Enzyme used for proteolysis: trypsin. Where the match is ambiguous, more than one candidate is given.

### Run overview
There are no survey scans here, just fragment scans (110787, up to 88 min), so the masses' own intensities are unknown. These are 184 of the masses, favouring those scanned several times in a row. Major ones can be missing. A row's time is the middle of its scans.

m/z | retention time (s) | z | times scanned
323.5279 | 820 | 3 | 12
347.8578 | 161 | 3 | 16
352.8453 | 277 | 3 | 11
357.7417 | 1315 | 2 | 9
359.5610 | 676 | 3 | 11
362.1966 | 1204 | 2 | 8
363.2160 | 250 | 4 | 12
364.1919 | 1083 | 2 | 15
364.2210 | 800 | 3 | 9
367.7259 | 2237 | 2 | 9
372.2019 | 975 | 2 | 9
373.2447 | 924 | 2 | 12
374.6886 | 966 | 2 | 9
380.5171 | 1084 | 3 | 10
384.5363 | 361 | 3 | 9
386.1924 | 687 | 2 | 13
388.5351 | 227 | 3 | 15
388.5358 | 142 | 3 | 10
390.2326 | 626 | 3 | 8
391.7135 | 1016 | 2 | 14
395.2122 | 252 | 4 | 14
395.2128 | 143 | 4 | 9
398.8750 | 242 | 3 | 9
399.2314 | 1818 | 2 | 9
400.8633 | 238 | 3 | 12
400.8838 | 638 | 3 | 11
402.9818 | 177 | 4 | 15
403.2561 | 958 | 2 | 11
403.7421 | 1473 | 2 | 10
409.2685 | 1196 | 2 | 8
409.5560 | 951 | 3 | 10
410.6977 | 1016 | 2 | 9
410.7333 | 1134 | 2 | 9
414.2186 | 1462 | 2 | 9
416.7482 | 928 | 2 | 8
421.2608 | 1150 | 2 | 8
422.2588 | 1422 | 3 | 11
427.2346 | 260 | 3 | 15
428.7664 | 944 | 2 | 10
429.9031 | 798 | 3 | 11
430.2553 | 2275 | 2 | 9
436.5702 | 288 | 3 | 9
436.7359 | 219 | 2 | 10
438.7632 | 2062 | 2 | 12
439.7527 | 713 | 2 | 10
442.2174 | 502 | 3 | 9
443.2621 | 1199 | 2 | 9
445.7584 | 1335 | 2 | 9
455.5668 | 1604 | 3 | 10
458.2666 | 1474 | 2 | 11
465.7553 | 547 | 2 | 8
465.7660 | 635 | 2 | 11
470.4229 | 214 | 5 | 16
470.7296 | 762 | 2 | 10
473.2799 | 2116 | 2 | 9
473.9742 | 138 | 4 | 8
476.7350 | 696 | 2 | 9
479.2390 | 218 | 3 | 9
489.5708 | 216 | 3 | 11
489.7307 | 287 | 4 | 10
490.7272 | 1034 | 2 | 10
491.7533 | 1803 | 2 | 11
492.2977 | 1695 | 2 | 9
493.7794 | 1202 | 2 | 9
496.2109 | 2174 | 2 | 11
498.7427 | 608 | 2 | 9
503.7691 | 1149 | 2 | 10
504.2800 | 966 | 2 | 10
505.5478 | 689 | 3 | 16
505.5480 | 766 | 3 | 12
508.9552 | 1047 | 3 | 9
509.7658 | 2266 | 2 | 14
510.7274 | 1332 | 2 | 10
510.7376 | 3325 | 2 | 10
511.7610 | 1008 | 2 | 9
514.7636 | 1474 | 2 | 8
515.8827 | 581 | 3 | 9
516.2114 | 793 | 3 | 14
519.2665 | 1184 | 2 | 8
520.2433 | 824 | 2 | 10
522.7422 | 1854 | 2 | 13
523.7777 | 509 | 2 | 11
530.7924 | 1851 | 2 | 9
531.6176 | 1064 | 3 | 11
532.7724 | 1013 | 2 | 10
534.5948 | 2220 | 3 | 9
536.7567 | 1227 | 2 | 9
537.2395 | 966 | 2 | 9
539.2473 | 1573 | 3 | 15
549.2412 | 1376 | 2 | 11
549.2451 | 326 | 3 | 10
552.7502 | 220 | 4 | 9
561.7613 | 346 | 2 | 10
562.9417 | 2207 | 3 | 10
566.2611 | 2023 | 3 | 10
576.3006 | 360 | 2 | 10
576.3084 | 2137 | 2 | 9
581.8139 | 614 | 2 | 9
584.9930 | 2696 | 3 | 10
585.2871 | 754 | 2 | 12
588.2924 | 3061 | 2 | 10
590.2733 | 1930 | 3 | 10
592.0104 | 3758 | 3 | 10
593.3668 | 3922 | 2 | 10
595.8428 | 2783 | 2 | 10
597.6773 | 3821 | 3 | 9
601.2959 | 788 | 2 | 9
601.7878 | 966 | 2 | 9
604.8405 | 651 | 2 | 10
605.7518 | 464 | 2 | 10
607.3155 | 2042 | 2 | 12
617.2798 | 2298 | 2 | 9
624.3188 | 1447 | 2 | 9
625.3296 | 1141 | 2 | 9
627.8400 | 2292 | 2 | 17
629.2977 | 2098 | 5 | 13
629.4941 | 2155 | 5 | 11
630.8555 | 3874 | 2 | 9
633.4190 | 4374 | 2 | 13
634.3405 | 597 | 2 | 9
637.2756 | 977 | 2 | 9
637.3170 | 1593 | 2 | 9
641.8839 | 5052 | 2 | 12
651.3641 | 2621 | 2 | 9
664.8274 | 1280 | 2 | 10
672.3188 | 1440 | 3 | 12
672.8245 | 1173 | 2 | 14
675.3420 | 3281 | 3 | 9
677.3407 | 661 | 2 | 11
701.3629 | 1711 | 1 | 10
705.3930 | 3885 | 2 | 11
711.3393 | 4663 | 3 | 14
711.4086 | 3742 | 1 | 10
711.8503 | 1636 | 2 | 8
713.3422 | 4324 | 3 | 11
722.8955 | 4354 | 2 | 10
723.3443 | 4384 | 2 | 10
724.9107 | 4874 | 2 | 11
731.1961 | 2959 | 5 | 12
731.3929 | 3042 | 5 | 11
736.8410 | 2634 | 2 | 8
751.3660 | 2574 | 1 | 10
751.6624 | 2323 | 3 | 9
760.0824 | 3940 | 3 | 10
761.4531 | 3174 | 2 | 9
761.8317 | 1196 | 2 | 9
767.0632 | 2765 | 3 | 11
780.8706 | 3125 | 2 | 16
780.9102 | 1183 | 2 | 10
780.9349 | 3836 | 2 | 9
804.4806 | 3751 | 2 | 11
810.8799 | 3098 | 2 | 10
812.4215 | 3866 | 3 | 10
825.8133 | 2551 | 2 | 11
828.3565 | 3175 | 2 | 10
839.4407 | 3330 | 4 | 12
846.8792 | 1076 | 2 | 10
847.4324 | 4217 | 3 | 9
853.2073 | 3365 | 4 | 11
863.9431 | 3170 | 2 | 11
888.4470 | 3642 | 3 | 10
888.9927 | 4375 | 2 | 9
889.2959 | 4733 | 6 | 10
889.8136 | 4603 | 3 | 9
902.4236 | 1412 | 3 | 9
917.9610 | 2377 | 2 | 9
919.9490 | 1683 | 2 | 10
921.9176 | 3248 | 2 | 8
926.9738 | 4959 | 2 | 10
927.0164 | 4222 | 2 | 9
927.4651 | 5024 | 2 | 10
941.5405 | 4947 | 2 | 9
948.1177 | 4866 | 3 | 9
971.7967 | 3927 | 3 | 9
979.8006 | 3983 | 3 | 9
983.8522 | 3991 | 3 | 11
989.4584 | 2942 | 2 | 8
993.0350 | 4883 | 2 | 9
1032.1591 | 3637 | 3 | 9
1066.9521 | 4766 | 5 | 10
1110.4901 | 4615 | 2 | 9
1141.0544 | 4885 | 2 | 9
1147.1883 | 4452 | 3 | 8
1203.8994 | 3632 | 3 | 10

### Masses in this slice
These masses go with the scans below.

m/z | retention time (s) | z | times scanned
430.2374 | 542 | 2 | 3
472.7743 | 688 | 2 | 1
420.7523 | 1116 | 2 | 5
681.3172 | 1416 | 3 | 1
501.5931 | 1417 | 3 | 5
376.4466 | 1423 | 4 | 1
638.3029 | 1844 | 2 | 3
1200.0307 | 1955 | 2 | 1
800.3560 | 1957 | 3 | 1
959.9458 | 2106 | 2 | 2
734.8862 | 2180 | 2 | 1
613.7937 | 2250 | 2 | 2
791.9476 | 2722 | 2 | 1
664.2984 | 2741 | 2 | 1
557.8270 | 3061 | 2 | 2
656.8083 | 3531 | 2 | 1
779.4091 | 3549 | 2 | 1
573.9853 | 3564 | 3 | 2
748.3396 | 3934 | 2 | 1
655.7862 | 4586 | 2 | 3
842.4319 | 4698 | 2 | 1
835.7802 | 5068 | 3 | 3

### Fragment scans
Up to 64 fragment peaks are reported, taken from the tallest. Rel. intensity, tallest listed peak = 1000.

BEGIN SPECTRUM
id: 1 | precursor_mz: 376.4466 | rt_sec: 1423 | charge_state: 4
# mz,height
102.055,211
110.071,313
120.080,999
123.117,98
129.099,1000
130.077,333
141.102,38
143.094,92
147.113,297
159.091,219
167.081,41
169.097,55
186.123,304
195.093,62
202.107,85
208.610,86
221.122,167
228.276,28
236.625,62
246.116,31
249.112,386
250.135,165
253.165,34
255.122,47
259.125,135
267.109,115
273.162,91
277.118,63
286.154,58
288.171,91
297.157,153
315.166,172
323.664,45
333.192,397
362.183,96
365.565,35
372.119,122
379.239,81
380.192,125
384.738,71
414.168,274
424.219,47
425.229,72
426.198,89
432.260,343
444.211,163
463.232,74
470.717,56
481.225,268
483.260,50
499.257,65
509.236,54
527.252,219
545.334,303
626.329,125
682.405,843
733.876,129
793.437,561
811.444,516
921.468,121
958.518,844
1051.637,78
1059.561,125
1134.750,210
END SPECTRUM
Explained peaks:
ion	m/z
Imm-E	102.055
Imm-H	110.071
Imm-F	120.080
y1	147.113
Imm-W	159.091
b2-NH3	169.097
b2	186.123
internal EH	267.109
internal FE	277.118
internal VW	286.154
b3-H2O	297.157
b3	315.166
y2	333.192
internal EHI-H2O	362.183
internal EHI	380.192
b4-H2O	426.198
y3	432.260
b4	444.211
b8-H2O++	470.717
b5-H2O	527.252
y5	682.405
y6-H2O	793.437
y6	811.444
y7	958.518
y8	1059.561
ID: GKEETFEHIVWK
Chance of being right: 0.99

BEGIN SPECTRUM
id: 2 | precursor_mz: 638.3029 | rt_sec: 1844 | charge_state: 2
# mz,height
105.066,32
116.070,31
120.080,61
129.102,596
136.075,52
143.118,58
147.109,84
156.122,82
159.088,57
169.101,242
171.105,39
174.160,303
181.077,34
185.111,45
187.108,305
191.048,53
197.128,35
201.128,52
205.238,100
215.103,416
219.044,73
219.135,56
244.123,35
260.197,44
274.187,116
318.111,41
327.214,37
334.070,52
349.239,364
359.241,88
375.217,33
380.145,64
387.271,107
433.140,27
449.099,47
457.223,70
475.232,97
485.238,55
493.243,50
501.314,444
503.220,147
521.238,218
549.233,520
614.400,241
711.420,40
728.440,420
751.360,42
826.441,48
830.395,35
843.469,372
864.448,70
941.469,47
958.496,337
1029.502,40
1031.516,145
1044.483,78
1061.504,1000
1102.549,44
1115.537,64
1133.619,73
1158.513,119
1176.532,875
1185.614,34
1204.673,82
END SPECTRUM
Explained peaks:
ion	m/z
a2	187.108
internal DC-CO	191.048
b2	215.103
internal DC	219.044
y2	274.187
b3	318.111
internal DCD	334.070
y3	387.271
b4	433.140
internal DCDD	449.099
y4	501.314
y5	614.400
y6-NH3	711.420
y6	728.440
y7-NH3	826.441
y7	843.469
y8-NH3	941.469
y8	958.496
y9-NH3	1044.483
y9	1061.504
y10-H2O	1158.513
y10	1176.532
ID: VDCDDNINLVR
Chance of being right: 0.99

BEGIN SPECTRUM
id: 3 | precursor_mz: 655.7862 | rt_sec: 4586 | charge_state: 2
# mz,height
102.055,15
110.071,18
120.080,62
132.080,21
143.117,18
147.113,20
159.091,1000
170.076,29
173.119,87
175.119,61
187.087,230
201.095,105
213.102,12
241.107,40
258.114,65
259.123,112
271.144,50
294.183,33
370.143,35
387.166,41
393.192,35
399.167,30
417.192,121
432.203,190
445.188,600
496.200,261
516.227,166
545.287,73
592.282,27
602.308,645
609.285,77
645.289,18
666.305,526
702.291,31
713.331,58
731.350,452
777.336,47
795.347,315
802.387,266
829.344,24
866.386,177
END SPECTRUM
Explained peaks:
ion	m/z
Imm-E	102.055
Imm-F	120.080
Imm-W	159.091
y1	175.119
internal WAE	387.166
y3	393.192
a3	417.192
y4-CH4SO	432.203
b3	445.188
y4	496.200
b4	516.227
y5-CH4SO	545.287
y6-CH4SO	602.308
y5	609.285
y6	666.305
b6	702.291
y7-CH4SO	731.350
y7-H2O	777.336
y7	795.347
y8-CH4SO	802.387
y8	866.386
ID: (pyro)-QFWAEGICAM(ox)R
Chance of being right: 0.99

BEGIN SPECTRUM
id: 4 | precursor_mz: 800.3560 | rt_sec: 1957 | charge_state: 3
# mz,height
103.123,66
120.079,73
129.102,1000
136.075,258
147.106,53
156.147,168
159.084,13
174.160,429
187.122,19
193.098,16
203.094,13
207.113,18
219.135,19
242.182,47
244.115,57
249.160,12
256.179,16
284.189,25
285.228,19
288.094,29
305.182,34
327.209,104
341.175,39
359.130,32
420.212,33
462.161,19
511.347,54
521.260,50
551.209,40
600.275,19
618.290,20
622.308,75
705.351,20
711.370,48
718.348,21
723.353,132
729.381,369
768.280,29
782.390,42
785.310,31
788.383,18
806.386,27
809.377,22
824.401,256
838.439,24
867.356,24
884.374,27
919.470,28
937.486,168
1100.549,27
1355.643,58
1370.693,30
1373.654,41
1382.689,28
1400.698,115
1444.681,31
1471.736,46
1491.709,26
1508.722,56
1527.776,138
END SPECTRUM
Explained peaks:
ion	m/z
Imm-F	120.079
y1-H2O	129.102
Imm-Y	136.075
a2	207.113
y3	305.182
y4	420.212
y5	521.260
b5	551.209
y6	622.308
y7-H2O	705.351
y7	723.353
b7-NH3	768.280
b7	785.310
y8-H2O	806.386
y8	824.401
b8-NH3	867.356
b8	884.374
y9-H2O	919.470
y9	937.486
y10	1100.549
ID: FSDNSYAVAGDDGYLTTTTDASK
Chance of being right: 0.99

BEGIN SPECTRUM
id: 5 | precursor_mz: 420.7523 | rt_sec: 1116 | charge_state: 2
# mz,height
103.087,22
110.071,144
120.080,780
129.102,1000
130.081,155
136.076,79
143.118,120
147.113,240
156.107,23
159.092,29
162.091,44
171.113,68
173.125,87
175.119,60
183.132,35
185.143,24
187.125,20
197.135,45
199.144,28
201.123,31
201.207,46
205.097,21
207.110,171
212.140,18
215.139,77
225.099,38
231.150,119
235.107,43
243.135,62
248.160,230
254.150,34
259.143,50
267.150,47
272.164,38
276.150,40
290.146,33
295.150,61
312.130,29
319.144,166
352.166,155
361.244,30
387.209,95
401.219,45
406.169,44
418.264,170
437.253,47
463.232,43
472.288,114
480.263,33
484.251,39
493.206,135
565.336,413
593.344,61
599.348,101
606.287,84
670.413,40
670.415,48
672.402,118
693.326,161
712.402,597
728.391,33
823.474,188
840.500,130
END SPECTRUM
Explained peaks:
ion	m/z
Imm-F	120.080
y1-H2O	129.102
y1	147.113
y4-NH3++	201.123
y2	248.160
b2-NH3	259.143
internal FFG	352.166
y3	361.244
y4	418.264
b4-NH3	463.232
b4	480.263
y5	565.336
b5	593.344
y6	712.402
precursor	840.500
ID: KFFGLTK
Chance of being right: 0.99

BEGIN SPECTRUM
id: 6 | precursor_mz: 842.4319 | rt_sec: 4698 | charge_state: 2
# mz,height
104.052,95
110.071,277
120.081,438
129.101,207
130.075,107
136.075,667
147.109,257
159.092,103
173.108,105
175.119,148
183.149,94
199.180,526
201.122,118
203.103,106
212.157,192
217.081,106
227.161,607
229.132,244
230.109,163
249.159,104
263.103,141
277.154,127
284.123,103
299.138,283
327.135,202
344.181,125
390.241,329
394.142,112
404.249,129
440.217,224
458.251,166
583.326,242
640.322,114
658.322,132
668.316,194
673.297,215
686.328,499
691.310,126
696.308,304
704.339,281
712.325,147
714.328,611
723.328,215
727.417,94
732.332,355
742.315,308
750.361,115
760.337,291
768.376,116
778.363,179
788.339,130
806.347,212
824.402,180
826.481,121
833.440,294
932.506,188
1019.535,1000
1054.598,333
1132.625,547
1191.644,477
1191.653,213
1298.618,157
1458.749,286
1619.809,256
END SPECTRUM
Explained peaks:
ion	m/z
Imm-M	104.052
Imm-H	110.071
Imm-F	120.081
Imm-Y	136.075
y1	175.119
b2	263.103
b3	394.142
y5	727.417
y6	826.481
y8	1054.598
y9	1191.653
ID: FDMVHDLVLYLYR
Chance of being right: 0.99

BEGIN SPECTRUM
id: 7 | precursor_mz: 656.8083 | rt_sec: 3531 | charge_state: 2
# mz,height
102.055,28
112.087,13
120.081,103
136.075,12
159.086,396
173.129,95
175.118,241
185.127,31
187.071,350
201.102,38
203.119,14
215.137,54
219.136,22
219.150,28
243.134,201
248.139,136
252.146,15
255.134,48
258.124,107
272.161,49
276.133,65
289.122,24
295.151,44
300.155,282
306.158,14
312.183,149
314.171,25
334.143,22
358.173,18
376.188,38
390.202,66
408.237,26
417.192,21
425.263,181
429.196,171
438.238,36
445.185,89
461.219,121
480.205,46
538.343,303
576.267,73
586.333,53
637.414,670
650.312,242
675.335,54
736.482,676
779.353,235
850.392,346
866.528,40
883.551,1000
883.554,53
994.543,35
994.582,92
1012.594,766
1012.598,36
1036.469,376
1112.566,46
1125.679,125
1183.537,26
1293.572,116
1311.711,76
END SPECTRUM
Explained peaks:
ion	m/z
Imm-E	102.055
Imm-R-NH3	112.087
Imm-F	120.081
y1	175.118
a2	248.139
b2-H2O	258.124
b2	276.133
internal EGI	300.155
y2	306.158
b3-NH3	445.185
y4	480.205
y5-NH3	576.267
y6	650.312
y7	779.353
y8	850.392
y9	1036.469
y10	1183.537
ID: QFWAEGICAMR selected as M+1
Chance of being right: 0.90

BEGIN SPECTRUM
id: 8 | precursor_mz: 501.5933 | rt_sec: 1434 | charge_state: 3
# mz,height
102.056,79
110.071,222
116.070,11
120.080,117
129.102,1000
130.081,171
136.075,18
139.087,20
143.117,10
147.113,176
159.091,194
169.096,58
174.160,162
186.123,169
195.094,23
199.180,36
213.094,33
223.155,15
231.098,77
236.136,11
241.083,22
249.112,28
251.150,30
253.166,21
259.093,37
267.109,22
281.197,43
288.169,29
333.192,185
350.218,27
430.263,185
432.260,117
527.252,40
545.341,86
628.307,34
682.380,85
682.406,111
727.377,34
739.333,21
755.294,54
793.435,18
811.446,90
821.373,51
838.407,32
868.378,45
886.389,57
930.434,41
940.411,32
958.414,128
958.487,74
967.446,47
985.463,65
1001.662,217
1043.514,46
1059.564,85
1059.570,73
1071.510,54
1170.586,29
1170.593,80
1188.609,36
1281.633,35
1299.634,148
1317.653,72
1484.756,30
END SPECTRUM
The same neutral mass as scan 1, at another charge and at about the same time. Recurring here: scan 1's b2, y1, y2, y3, y5, y6 and y8.
Explained peaks:
ion	m/z
Imm-E	102.056
Imm-H	110.071
Imm-F	120.080
y1-H2O	129.102
y1	147.113
Imm-W	159.091
b2-NH3	169.096
b2	186.123
internal HI-CO	223.155
internal ET	231.098
internal EE-H2O	241.083
internal HI	251.150
internal EE	259.093
internal EH	267.109
y2	333.192
internal HIV	350.218
y3	432.260
b5-H2O	527.252
y4	545.341
y5	682.406
y6-H2O	793.435
y6	811.446
b7	821.373
a8	930.434
b8-H2O	940.411
b8	958.414
a9	1043.514
y8	1059.564
b9	1071.510
b10	1170.586
y9-H2O	1170.593
y9	1188.609
y10-H2O	1299.634
y10	1317.653
ID: GKEETFEHIVWK
Chance of being right: 0.99

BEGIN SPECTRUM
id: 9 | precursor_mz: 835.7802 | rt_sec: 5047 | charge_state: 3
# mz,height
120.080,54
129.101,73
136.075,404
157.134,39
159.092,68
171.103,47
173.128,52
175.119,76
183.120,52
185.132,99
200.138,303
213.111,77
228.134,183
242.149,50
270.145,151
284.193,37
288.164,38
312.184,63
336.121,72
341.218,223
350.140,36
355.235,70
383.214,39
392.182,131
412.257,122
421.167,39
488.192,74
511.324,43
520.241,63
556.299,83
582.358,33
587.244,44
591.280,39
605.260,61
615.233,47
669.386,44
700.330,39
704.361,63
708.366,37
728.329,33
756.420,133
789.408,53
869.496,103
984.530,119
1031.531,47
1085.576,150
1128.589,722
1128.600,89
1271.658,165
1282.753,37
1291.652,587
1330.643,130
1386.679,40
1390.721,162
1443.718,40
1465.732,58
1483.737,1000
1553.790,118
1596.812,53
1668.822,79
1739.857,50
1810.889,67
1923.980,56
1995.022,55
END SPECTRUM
Explained peaks:
ion	m/z
Imm-Y	136.075
y1	175.119
a2	200.138
b2	228.134
internal AVA	242.149
b3	341.218
internal LAVA	355.235
b4	412.257
b5	511.324
b6	582.358
y6	789.408
y8	1031.531
y9	1128.589
y10	1291.652
y11	1390.721
y12	1553.790
y13	1668.822
y14	1739.857
y15	1810.889
y16	1923.980
y17	1995.022
ID: NLLAVAIAADYVYPEIEELKDR
Chance of being right: 0.99

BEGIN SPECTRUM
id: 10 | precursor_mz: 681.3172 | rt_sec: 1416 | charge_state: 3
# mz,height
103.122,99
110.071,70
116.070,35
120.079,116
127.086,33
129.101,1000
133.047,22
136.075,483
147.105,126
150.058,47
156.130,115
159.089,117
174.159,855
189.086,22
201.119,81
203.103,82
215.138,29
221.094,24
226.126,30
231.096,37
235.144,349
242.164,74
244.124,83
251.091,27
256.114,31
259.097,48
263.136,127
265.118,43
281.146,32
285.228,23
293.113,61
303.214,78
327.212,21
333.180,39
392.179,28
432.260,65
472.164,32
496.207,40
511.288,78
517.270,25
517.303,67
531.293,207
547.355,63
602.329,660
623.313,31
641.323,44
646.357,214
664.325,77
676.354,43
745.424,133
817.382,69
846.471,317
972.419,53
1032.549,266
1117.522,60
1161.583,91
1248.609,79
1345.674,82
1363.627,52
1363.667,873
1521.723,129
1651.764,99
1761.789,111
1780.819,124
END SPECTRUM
Explained peaks:
ion	m/z
Imm-Y	136.075
Imm-W	159.089
a2	235.144
b2	263.136
internal YE-CO	265.118
internal YE	293.113
y2	303.214
b3	392.179
y3	432.260
y5	646.357
y6	745.424
y14-NH3++	817.382
y7	846.471
y8	1032.549
y9	1161.583
y10	1248.609
y11	1363.667
y13	1521.723
y15-H2O	1761.789
ID: VYEEGTDSEWTVDVEKR
Chance of being right: 0.99

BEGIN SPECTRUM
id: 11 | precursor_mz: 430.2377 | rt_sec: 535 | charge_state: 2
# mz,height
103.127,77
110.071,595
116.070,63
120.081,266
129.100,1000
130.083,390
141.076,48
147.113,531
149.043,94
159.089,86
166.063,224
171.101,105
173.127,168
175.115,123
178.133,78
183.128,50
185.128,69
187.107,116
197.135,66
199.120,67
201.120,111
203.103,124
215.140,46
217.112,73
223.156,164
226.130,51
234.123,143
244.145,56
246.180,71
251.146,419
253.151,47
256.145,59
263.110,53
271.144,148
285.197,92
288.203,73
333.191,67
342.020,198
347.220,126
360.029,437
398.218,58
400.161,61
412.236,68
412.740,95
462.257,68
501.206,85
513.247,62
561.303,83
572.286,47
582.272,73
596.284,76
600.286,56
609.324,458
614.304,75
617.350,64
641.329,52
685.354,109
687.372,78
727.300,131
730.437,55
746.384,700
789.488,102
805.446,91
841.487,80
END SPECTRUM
Explained peaks:
ion	m/z
Imm-H	110.071
y1	147.113
a2	223.156
b4-H2O++	234.123
y2	246.180
b2	251.146
internal HYAE	501.206
b5-H2O	596.284
y5	609.324
b5	614.304
y6	746.384
ID: LHYAEVK
Chance of being right: 0.30
Also possible: something else - 0.70

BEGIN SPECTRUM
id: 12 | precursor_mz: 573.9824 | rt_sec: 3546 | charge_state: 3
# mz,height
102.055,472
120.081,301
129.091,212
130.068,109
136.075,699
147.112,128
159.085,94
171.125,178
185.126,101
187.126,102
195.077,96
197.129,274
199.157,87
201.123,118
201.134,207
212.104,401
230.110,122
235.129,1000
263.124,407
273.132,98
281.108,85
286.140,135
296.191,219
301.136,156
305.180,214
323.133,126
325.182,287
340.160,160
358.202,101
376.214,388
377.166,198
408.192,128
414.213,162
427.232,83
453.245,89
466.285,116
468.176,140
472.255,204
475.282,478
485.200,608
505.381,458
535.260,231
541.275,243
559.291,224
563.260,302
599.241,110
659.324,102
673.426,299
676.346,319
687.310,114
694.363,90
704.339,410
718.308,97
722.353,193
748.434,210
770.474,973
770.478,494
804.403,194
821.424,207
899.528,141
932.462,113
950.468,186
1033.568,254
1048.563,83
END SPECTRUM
Explained peaks:
ion	m/z
Imm-E	102.055
Imm-F	120.081
Imm-Y	136.075
y1	147.112
b2-NH3	195.077
y2-NH3	201.123
b2	212.104
y3	305.180
b3	325.182
y4-H2O	358.202
y4	376.214
b4	472.255
y5	475.282
b5-H2O	541.275
b5	559.291
y7	673.426
b6-H2O	704.339
b6	722.353
y8	770.478
b7-NH3	804.403
b7	821.424
y9	899.528
b8-H2O	932.462
b8	950.468
ID: NPLFSYVEPVVVASAK
Chance of being right: 0.98

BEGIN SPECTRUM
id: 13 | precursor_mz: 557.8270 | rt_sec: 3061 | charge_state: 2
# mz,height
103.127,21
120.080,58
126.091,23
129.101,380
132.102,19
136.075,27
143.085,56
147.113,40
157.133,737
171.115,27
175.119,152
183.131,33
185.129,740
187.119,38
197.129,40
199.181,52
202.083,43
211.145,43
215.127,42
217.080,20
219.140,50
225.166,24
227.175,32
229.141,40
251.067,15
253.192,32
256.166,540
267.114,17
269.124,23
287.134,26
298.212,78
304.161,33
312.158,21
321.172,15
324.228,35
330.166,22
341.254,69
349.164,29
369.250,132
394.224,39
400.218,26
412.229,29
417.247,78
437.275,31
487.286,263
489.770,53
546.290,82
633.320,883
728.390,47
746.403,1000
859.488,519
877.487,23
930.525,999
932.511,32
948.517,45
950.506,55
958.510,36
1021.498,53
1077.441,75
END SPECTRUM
Explained peaks:
ion	m/z
a2	157.133
y1	175.119
b2	185.129
internal LL-CO	199.181
internal SE	217.080
internal LL	227.175
b3	256.166
y2-NH3	287.134
internal LAL	298.212
y2	304.161
internal LSE-H2O	312.158
internal LSE	330.166
a4	341.254
b4	369.250
y3-NH3	400.218
y3	417.247
y4	546.290
y5	633.320
y6-H2O	728.390
y6	746.403
y7	859.488
y8	930.525
ID: ALALLSEIER
Chance of being right: 0.99

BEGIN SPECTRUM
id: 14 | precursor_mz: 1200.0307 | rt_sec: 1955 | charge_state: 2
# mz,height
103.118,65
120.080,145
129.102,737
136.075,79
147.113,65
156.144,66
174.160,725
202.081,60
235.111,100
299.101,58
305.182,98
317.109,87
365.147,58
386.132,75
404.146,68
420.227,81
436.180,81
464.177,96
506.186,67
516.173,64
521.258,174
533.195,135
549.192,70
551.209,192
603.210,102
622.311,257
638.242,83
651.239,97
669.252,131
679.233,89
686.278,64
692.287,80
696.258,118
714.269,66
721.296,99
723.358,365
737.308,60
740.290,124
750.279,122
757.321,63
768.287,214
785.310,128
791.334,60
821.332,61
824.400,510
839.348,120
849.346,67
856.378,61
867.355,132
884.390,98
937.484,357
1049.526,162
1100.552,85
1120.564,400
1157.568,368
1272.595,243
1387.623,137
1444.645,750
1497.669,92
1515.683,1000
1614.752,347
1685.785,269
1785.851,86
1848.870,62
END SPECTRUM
Same neutral mass as scan 4, at another charge and at about the same time. Shared peaks include that scan's b7, y3, y5, y6, y7, y8, y9 and y10.
Explained peaks:
ion	m/z
Imm-F	120.080
y1-H2O	129.102
Imm-Y	136.075
y1	147.113
internal NS	202.081
b2	235.111
internal SDN-H2O	299.101
y3	305.182
internal SDN	317.109
internal NSY	365.147
a4	436.180
b4	464.177
y5	521.258
b5-H2O	533.195
b5	551.209
y6	622.311
a6	686.278
b6-H2O	696.258
b6	714.269
y7	723.358
b7-NH3	768.287
b7	785.310
y8	824.400
b8-NH3	867.355
y9	937.484
y10	1100.552
y11	1157.568
y12	1272.595
y13	1387.623
y14	1444.645
y15-H2O	1497.669
y15	1515.683
y16	1614.752
y17	1685.785
ID: FSDNSYAVAGDDGYLTTTTDASK
Chance of being right: 0.99

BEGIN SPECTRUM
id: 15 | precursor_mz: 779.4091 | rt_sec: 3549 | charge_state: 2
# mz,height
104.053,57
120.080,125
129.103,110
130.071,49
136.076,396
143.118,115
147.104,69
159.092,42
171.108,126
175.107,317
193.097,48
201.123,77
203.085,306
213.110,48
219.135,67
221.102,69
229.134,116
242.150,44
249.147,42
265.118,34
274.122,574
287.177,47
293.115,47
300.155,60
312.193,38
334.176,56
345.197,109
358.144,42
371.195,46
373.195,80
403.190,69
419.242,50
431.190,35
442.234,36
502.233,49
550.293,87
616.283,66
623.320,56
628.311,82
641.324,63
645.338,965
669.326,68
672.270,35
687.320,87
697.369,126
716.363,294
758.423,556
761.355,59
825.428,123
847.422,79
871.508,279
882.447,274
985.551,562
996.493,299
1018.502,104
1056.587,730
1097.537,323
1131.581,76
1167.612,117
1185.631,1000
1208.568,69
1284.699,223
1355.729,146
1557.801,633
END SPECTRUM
Explained peaks:
ion	m/z
Imm-M	104.053
b2	203.085
internal AAV	242.150
b3	274.122
internal AVE	300.155
internal PEM	358.144
internal AAVE	371.195
y3	419.242
b5	502.233
y5-NH3	628.311
y5	645.338
b7	687.320
y6	758.423
y7	871.508
y8	985.551
y9	1056.587
y10-H2O	1167.612
y10	1185.631
y11	1284.699
y12	1355.729
ID: MAAVEANLLPEMLR
Chance of being right: 0.99
Probable co-eluting peptide: LGYETNGGAFFLDR (2+, m/z 780.38): b3 334.176, y5 697.369, y7 825.428, y8 882.447, y9 996.493, y10 1097.537

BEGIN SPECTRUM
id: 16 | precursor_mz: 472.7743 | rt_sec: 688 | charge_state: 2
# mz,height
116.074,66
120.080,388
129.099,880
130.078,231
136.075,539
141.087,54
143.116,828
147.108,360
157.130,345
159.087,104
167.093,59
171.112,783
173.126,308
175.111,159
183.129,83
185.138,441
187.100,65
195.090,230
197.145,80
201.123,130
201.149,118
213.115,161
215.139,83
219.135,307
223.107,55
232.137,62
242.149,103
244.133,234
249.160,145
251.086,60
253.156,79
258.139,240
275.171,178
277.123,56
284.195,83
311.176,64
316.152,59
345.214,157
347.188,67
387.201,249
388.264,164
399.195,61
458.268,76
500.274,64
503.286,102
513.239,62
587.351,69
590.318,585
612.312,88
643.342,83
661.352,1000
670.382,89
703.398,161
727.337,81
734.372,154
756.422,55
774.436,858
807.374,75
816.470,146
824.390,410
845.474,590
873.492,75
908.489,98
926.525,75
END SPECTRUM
Explained peaks:
ion	m/z
a2	143.116
b2	171.112
y2	275.171
b3	284.195
internal SDL	316.152
y4	503.286
y5	590.318
y6-H2O	643.342
y6	661.352
b7	670.382
y7-H2O	756.422
y7	774.436
y8	845.474
ID: VALASDLQK
Chance of being right: 0.99

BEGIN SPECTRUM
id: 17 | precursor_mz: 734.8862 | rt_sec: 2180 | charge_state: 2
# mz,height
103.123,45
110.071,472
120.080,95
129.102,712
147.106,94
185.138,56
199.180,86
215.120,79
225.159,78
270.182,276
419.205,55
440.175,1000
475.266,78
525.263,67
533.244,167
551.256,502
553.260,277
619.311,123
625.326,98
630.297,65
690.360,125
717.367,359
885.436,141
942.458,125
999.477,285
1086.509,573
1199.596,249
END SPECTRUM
Explained peaks:
ion	m/z
a2	129.102
b3	270.182
y5	625.326
y7	885.436
y8	942.458
y9	999.477
y10	1086.509
y11	1199.596
ID: GVILSGGPYSVYEK
Chance of being right: 0.90

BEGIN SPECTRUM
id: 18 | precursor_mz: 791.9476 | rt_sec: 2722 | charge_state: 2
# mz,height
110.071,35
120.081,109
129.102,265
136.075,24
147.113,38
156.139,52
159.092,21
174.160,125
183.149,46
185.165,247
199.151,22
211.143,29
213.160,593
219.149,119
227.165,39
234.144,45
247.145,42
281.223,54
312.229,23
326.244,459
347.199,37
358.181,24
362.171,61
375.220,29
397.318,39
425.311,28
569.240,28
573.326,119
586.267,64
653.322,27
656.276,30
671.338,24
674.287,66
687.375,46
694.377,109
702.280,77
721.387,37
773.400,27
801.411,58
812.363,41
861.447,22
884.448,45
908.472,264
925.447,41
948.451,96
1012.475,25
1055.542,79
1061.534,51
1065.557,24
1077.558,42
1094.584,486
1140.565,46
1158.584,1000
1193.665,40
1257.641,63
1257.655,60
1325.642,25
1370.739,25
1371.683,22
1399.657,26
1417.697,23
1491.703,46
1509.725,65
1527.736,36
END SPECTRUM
Explained peaks:
ion	m/z
y1-H2O	129.102
y1	147.113
internal PL-CO	183.149
a2	185.165
internal PL	211.143
b2	213.160
y2	234.144
b3	326.244
internal PLM(ox)	358.181
a4	397.318
b4	425.311
y5	573.326
internal PLM(ox)NN	586.267
y6	687.375
y7	801.411
y8-CH4SO	884.448
y8	948.451
y9	1061.534
y10-CH4SO	1094.584
y10-H2O	1140.565
y10	1158.584
y11	1257.655
y12	1370.739
ID: VLLVPLM(ox)NNPELSK
Chance of being right: 0.99

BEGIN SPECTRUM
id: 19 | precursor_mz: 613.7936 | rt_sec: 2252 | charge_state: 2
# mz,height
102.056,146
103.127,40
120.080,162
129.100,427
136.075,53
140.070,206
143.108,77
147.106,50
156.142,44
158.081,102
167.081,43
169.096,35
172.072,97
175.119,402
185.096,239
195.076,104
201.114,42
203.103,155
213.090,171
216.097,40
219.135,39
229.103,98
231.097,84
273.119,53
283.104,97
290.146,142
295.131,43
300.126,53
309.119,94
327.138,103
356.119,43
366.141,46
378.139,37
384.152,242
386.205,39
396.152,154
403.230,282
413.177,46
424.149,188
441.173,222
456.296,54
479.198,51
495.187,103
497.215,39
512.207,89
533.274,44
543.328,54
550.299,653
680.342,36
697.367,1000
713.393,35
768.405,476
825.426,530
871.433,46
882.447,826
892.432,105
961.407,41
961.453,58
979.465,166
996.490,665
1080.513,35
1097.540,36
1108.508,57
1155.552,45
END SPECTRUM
Explained peaks:
ion	m/z
a1	102.056
Imm-F	120.080
internal NG	172.072
y1	175.119
a2	203.103
b2-H2O	213.090
internal TN	216.097
b2	231.097
y2-NH3	273.119
y2	290.146
b4-H2O	384.152
y3-NH3	386.205
y3	403.230
b5-H2O	441.173
b6-H2O	512.207
y4-NH3	533.274
y4	550.299
y5-NH3	680.342
y5	697.367
y6	768.405
y7	825.426
y8	882.447
y9-NH3	979.465
y9	996.490
y10-NH3	1080.513
y10	1097.540
ID: ETNGGAFFLDR
Chance of being right: 0.99

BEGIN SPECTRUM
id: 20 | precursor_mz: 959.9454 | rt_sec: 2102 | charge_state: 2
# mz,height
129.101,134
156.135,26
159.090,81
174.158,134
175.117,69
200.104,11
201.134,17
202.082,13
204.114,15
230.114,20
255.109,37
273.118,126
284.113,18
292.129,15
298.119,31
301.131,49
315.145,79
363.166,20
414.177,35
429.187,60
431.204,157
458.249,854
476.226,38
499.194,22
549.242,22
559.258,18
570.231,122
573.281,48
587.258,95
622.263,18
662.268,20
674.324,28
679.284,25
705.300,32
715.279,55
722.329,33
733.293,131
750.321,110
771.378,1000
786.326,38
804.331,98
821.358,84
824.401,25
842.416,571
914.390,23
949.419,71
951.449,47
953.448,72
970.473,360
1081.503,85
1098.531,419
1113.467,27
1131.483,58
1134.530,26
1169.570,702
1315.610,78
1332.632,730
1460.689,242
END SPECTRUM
Explained peaks:
ion	m/z
Imm-W	159.090
y1	175.117
internal AQ	200.104
internal SN	202.082
b3-H2O	255.109
b3	273.118
internal QY	292.129
internal NW	301.131
internal WQ	315.145
internal QYA	363.166
internal NWQ	429.187
y3	458.249
internal WQYA	549.242
a5	559.258
b5-NH3	570.231
y4	573.281
b5	587.258
y5	674.324
y12-NH3++	722.329
b6-NH3	733.293
b6	750.321
y6	771.378
b7-NH3	804.331
b7	821.358
y7-H2O	824.401
y7	842.416
b8	949.419
y8-NH3	953.448
y8	970.473
y9-NH3	1081.503
y9	1098.531
b10-NH3	1131.483
y10	1169.570
y11-NH3	1315.610
y11	1332.632
y12	1460.689
ID: ASNWQYAQQAPTDPWR
Chance of being right: 0.99

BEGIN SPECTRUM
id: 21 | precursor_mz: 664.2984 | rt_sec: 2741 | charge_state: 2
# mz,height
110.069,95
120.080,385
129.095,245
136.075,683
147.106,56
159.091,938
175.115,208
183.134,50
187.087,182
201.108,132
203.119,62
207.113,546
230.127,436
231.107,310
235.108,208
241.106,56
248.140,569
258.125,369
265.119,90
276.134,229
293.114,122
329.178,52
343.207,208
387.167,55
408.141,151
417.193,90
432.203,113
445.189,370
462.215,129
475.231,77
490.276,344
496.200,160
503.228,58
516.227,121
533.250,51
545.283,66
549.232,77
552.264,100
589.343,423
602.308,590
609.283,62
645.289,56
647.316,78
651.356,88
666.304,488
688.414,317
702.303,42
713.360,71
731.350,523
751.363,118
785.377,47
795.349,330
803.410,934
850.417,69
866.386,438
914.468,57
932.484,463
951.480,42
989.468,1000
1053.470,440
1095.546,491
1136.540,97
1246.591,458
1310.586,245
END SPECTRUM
Relative to scan 3, this peptide measures about 17.02 Da heavier. The peaks in common include that scan's y4, y5, y6, y7 and y8. Shifted by that mass: that scan's b3 to 462.215, b4 to 533.250.
Explained peaks:
ion	m/z
Imm-F	120.080
Imm-W	159.091
a2	248.140
b2-H2O	258.125
b2	276.134
internal WAE	387.167
y4-CH4SO	432.203
b3-NH3	445.189
b3	462.215
y4	496.200
b4-NH3	516.227
b4	533.250
y5-CH4SO	545.283
y6-CH4SO	602.308
y5	609.283
y6	666.304
y7-CH4SO	731.350
y7	795.349
y8	866.386
ID: QFWAEGICAM(ox)R
Chance of being right: 0.99

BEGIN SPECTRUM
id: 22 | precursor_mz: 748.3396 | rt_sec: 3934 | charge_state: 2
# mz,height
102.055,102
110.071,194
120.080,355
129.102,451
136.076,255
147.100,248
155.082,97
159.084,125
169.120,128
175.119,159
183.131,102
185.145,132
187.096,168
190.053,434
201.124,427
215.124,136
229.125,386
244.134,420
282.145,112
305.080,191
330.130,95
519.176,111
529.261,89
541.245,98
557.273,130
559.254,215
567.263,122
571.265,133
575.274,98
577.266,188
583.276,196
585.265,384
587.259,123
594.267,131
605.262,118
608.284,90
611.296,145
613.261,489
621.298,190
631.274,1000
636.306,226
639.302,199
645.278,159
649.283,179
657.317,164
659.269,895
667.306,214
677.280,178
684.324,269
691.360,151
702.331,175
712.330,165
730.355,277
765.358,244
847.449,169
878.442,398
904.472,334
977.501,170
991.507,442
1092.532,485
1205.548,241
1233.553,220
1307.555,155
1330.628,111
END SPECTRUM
Explained peaks:
ion	m/z
Imm-E	102.055
Imm-F	120.080
y1	175.119
b1	190.053
b2	305.080
b4	519.176
y5	636.306
y6	765.358
y7	878.442
y8	977.501
y9	1092.532
ID: (ac)-M(ox)DVDVLEEFANR
Chance of being right: 0.99

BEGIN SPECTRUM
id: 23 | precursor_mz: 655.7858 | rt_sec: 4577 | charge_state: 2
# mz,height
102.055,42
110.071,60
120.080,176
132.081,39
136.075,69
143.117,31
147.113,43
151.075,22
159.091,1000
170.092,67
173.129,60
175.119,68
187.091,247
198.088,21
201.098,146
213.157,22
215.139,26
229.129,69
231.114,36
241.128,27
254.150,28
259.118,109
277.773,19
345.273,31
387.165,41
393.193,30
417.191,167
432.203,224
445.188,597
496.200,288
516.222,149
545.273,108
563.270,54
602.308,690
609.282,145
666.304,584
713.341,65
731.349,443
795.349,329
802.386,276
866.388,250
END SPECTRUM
The same precursor as scan 3 and at about the same time. Shared peaks include scan 3's b4, y1, y3, y4, y5, y6, y7 and y8.
Explained peaks:
ion	m/z
Imm-E	102.055
Imm-F	120.080
Imm-W	159.091
y1	175.119
a2	231.114
internal WAE	387.165
y3	393.193
a3	417.191
y4-CH4SO	432.203
b3	445.188
y4	496.200
b4	516.222
y6-CH4SO	602.308
y5	609.282
y6	666.304
y7-CH4SO	731.349
y7	795.349
y8-CH4SO	802.386
y8	866.388
ID: (pyro)-QFWAEGICAM(ox)R
Chance of being right: 0.99

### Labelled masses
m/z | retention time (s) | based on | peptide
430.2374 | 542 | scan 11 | LHYAEVK (only a guess)
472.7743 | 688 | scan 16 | VALASDLQK
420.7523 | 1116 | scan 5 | KFFGLTK
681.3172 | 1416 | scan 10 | VYEEGTDSEWTVDVEKR
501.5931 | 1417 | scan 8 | GKEETFEHIVWK
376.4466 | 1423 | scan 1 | GKEETFEHIVWK
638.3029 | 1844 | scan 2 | VDCDDNINLVR
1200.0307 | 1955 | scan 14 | FSDNSYAVAGDDGYLTTTTDASK
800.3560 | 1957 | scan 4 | FSDNSYAVAGDDGYLTTTTDASK
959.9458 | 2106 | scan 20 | ASNWQYAQQAPTDPWR
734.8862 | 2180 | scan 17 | GVILSGGPYSVYEK
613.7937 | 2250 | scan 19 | ETNGGAFFLDR
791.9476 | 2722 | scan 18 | VLLVPLM(ox)NNPELSK
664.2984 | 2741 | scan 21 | QFWAEGICAM(ox)R
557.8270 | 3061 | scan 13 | ALALLSEIER
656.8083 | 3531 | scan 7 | QFWAEGICAMR selected as M+1
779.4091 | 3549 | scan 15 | MAAVEANLLPEMLR
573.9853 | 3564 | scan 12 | NPLFSYVEPVVVASAK
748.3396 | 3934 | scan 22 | (ac)-M(ox)DVDVLEEFANR
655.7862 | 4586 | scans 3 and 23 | (pyro)-QFWAEGICAM(ox)R
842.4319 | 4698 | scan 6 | FDMVHDLVLYLYR
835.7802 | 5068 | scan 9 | NLLAVAIAADYVYPEIEELKDR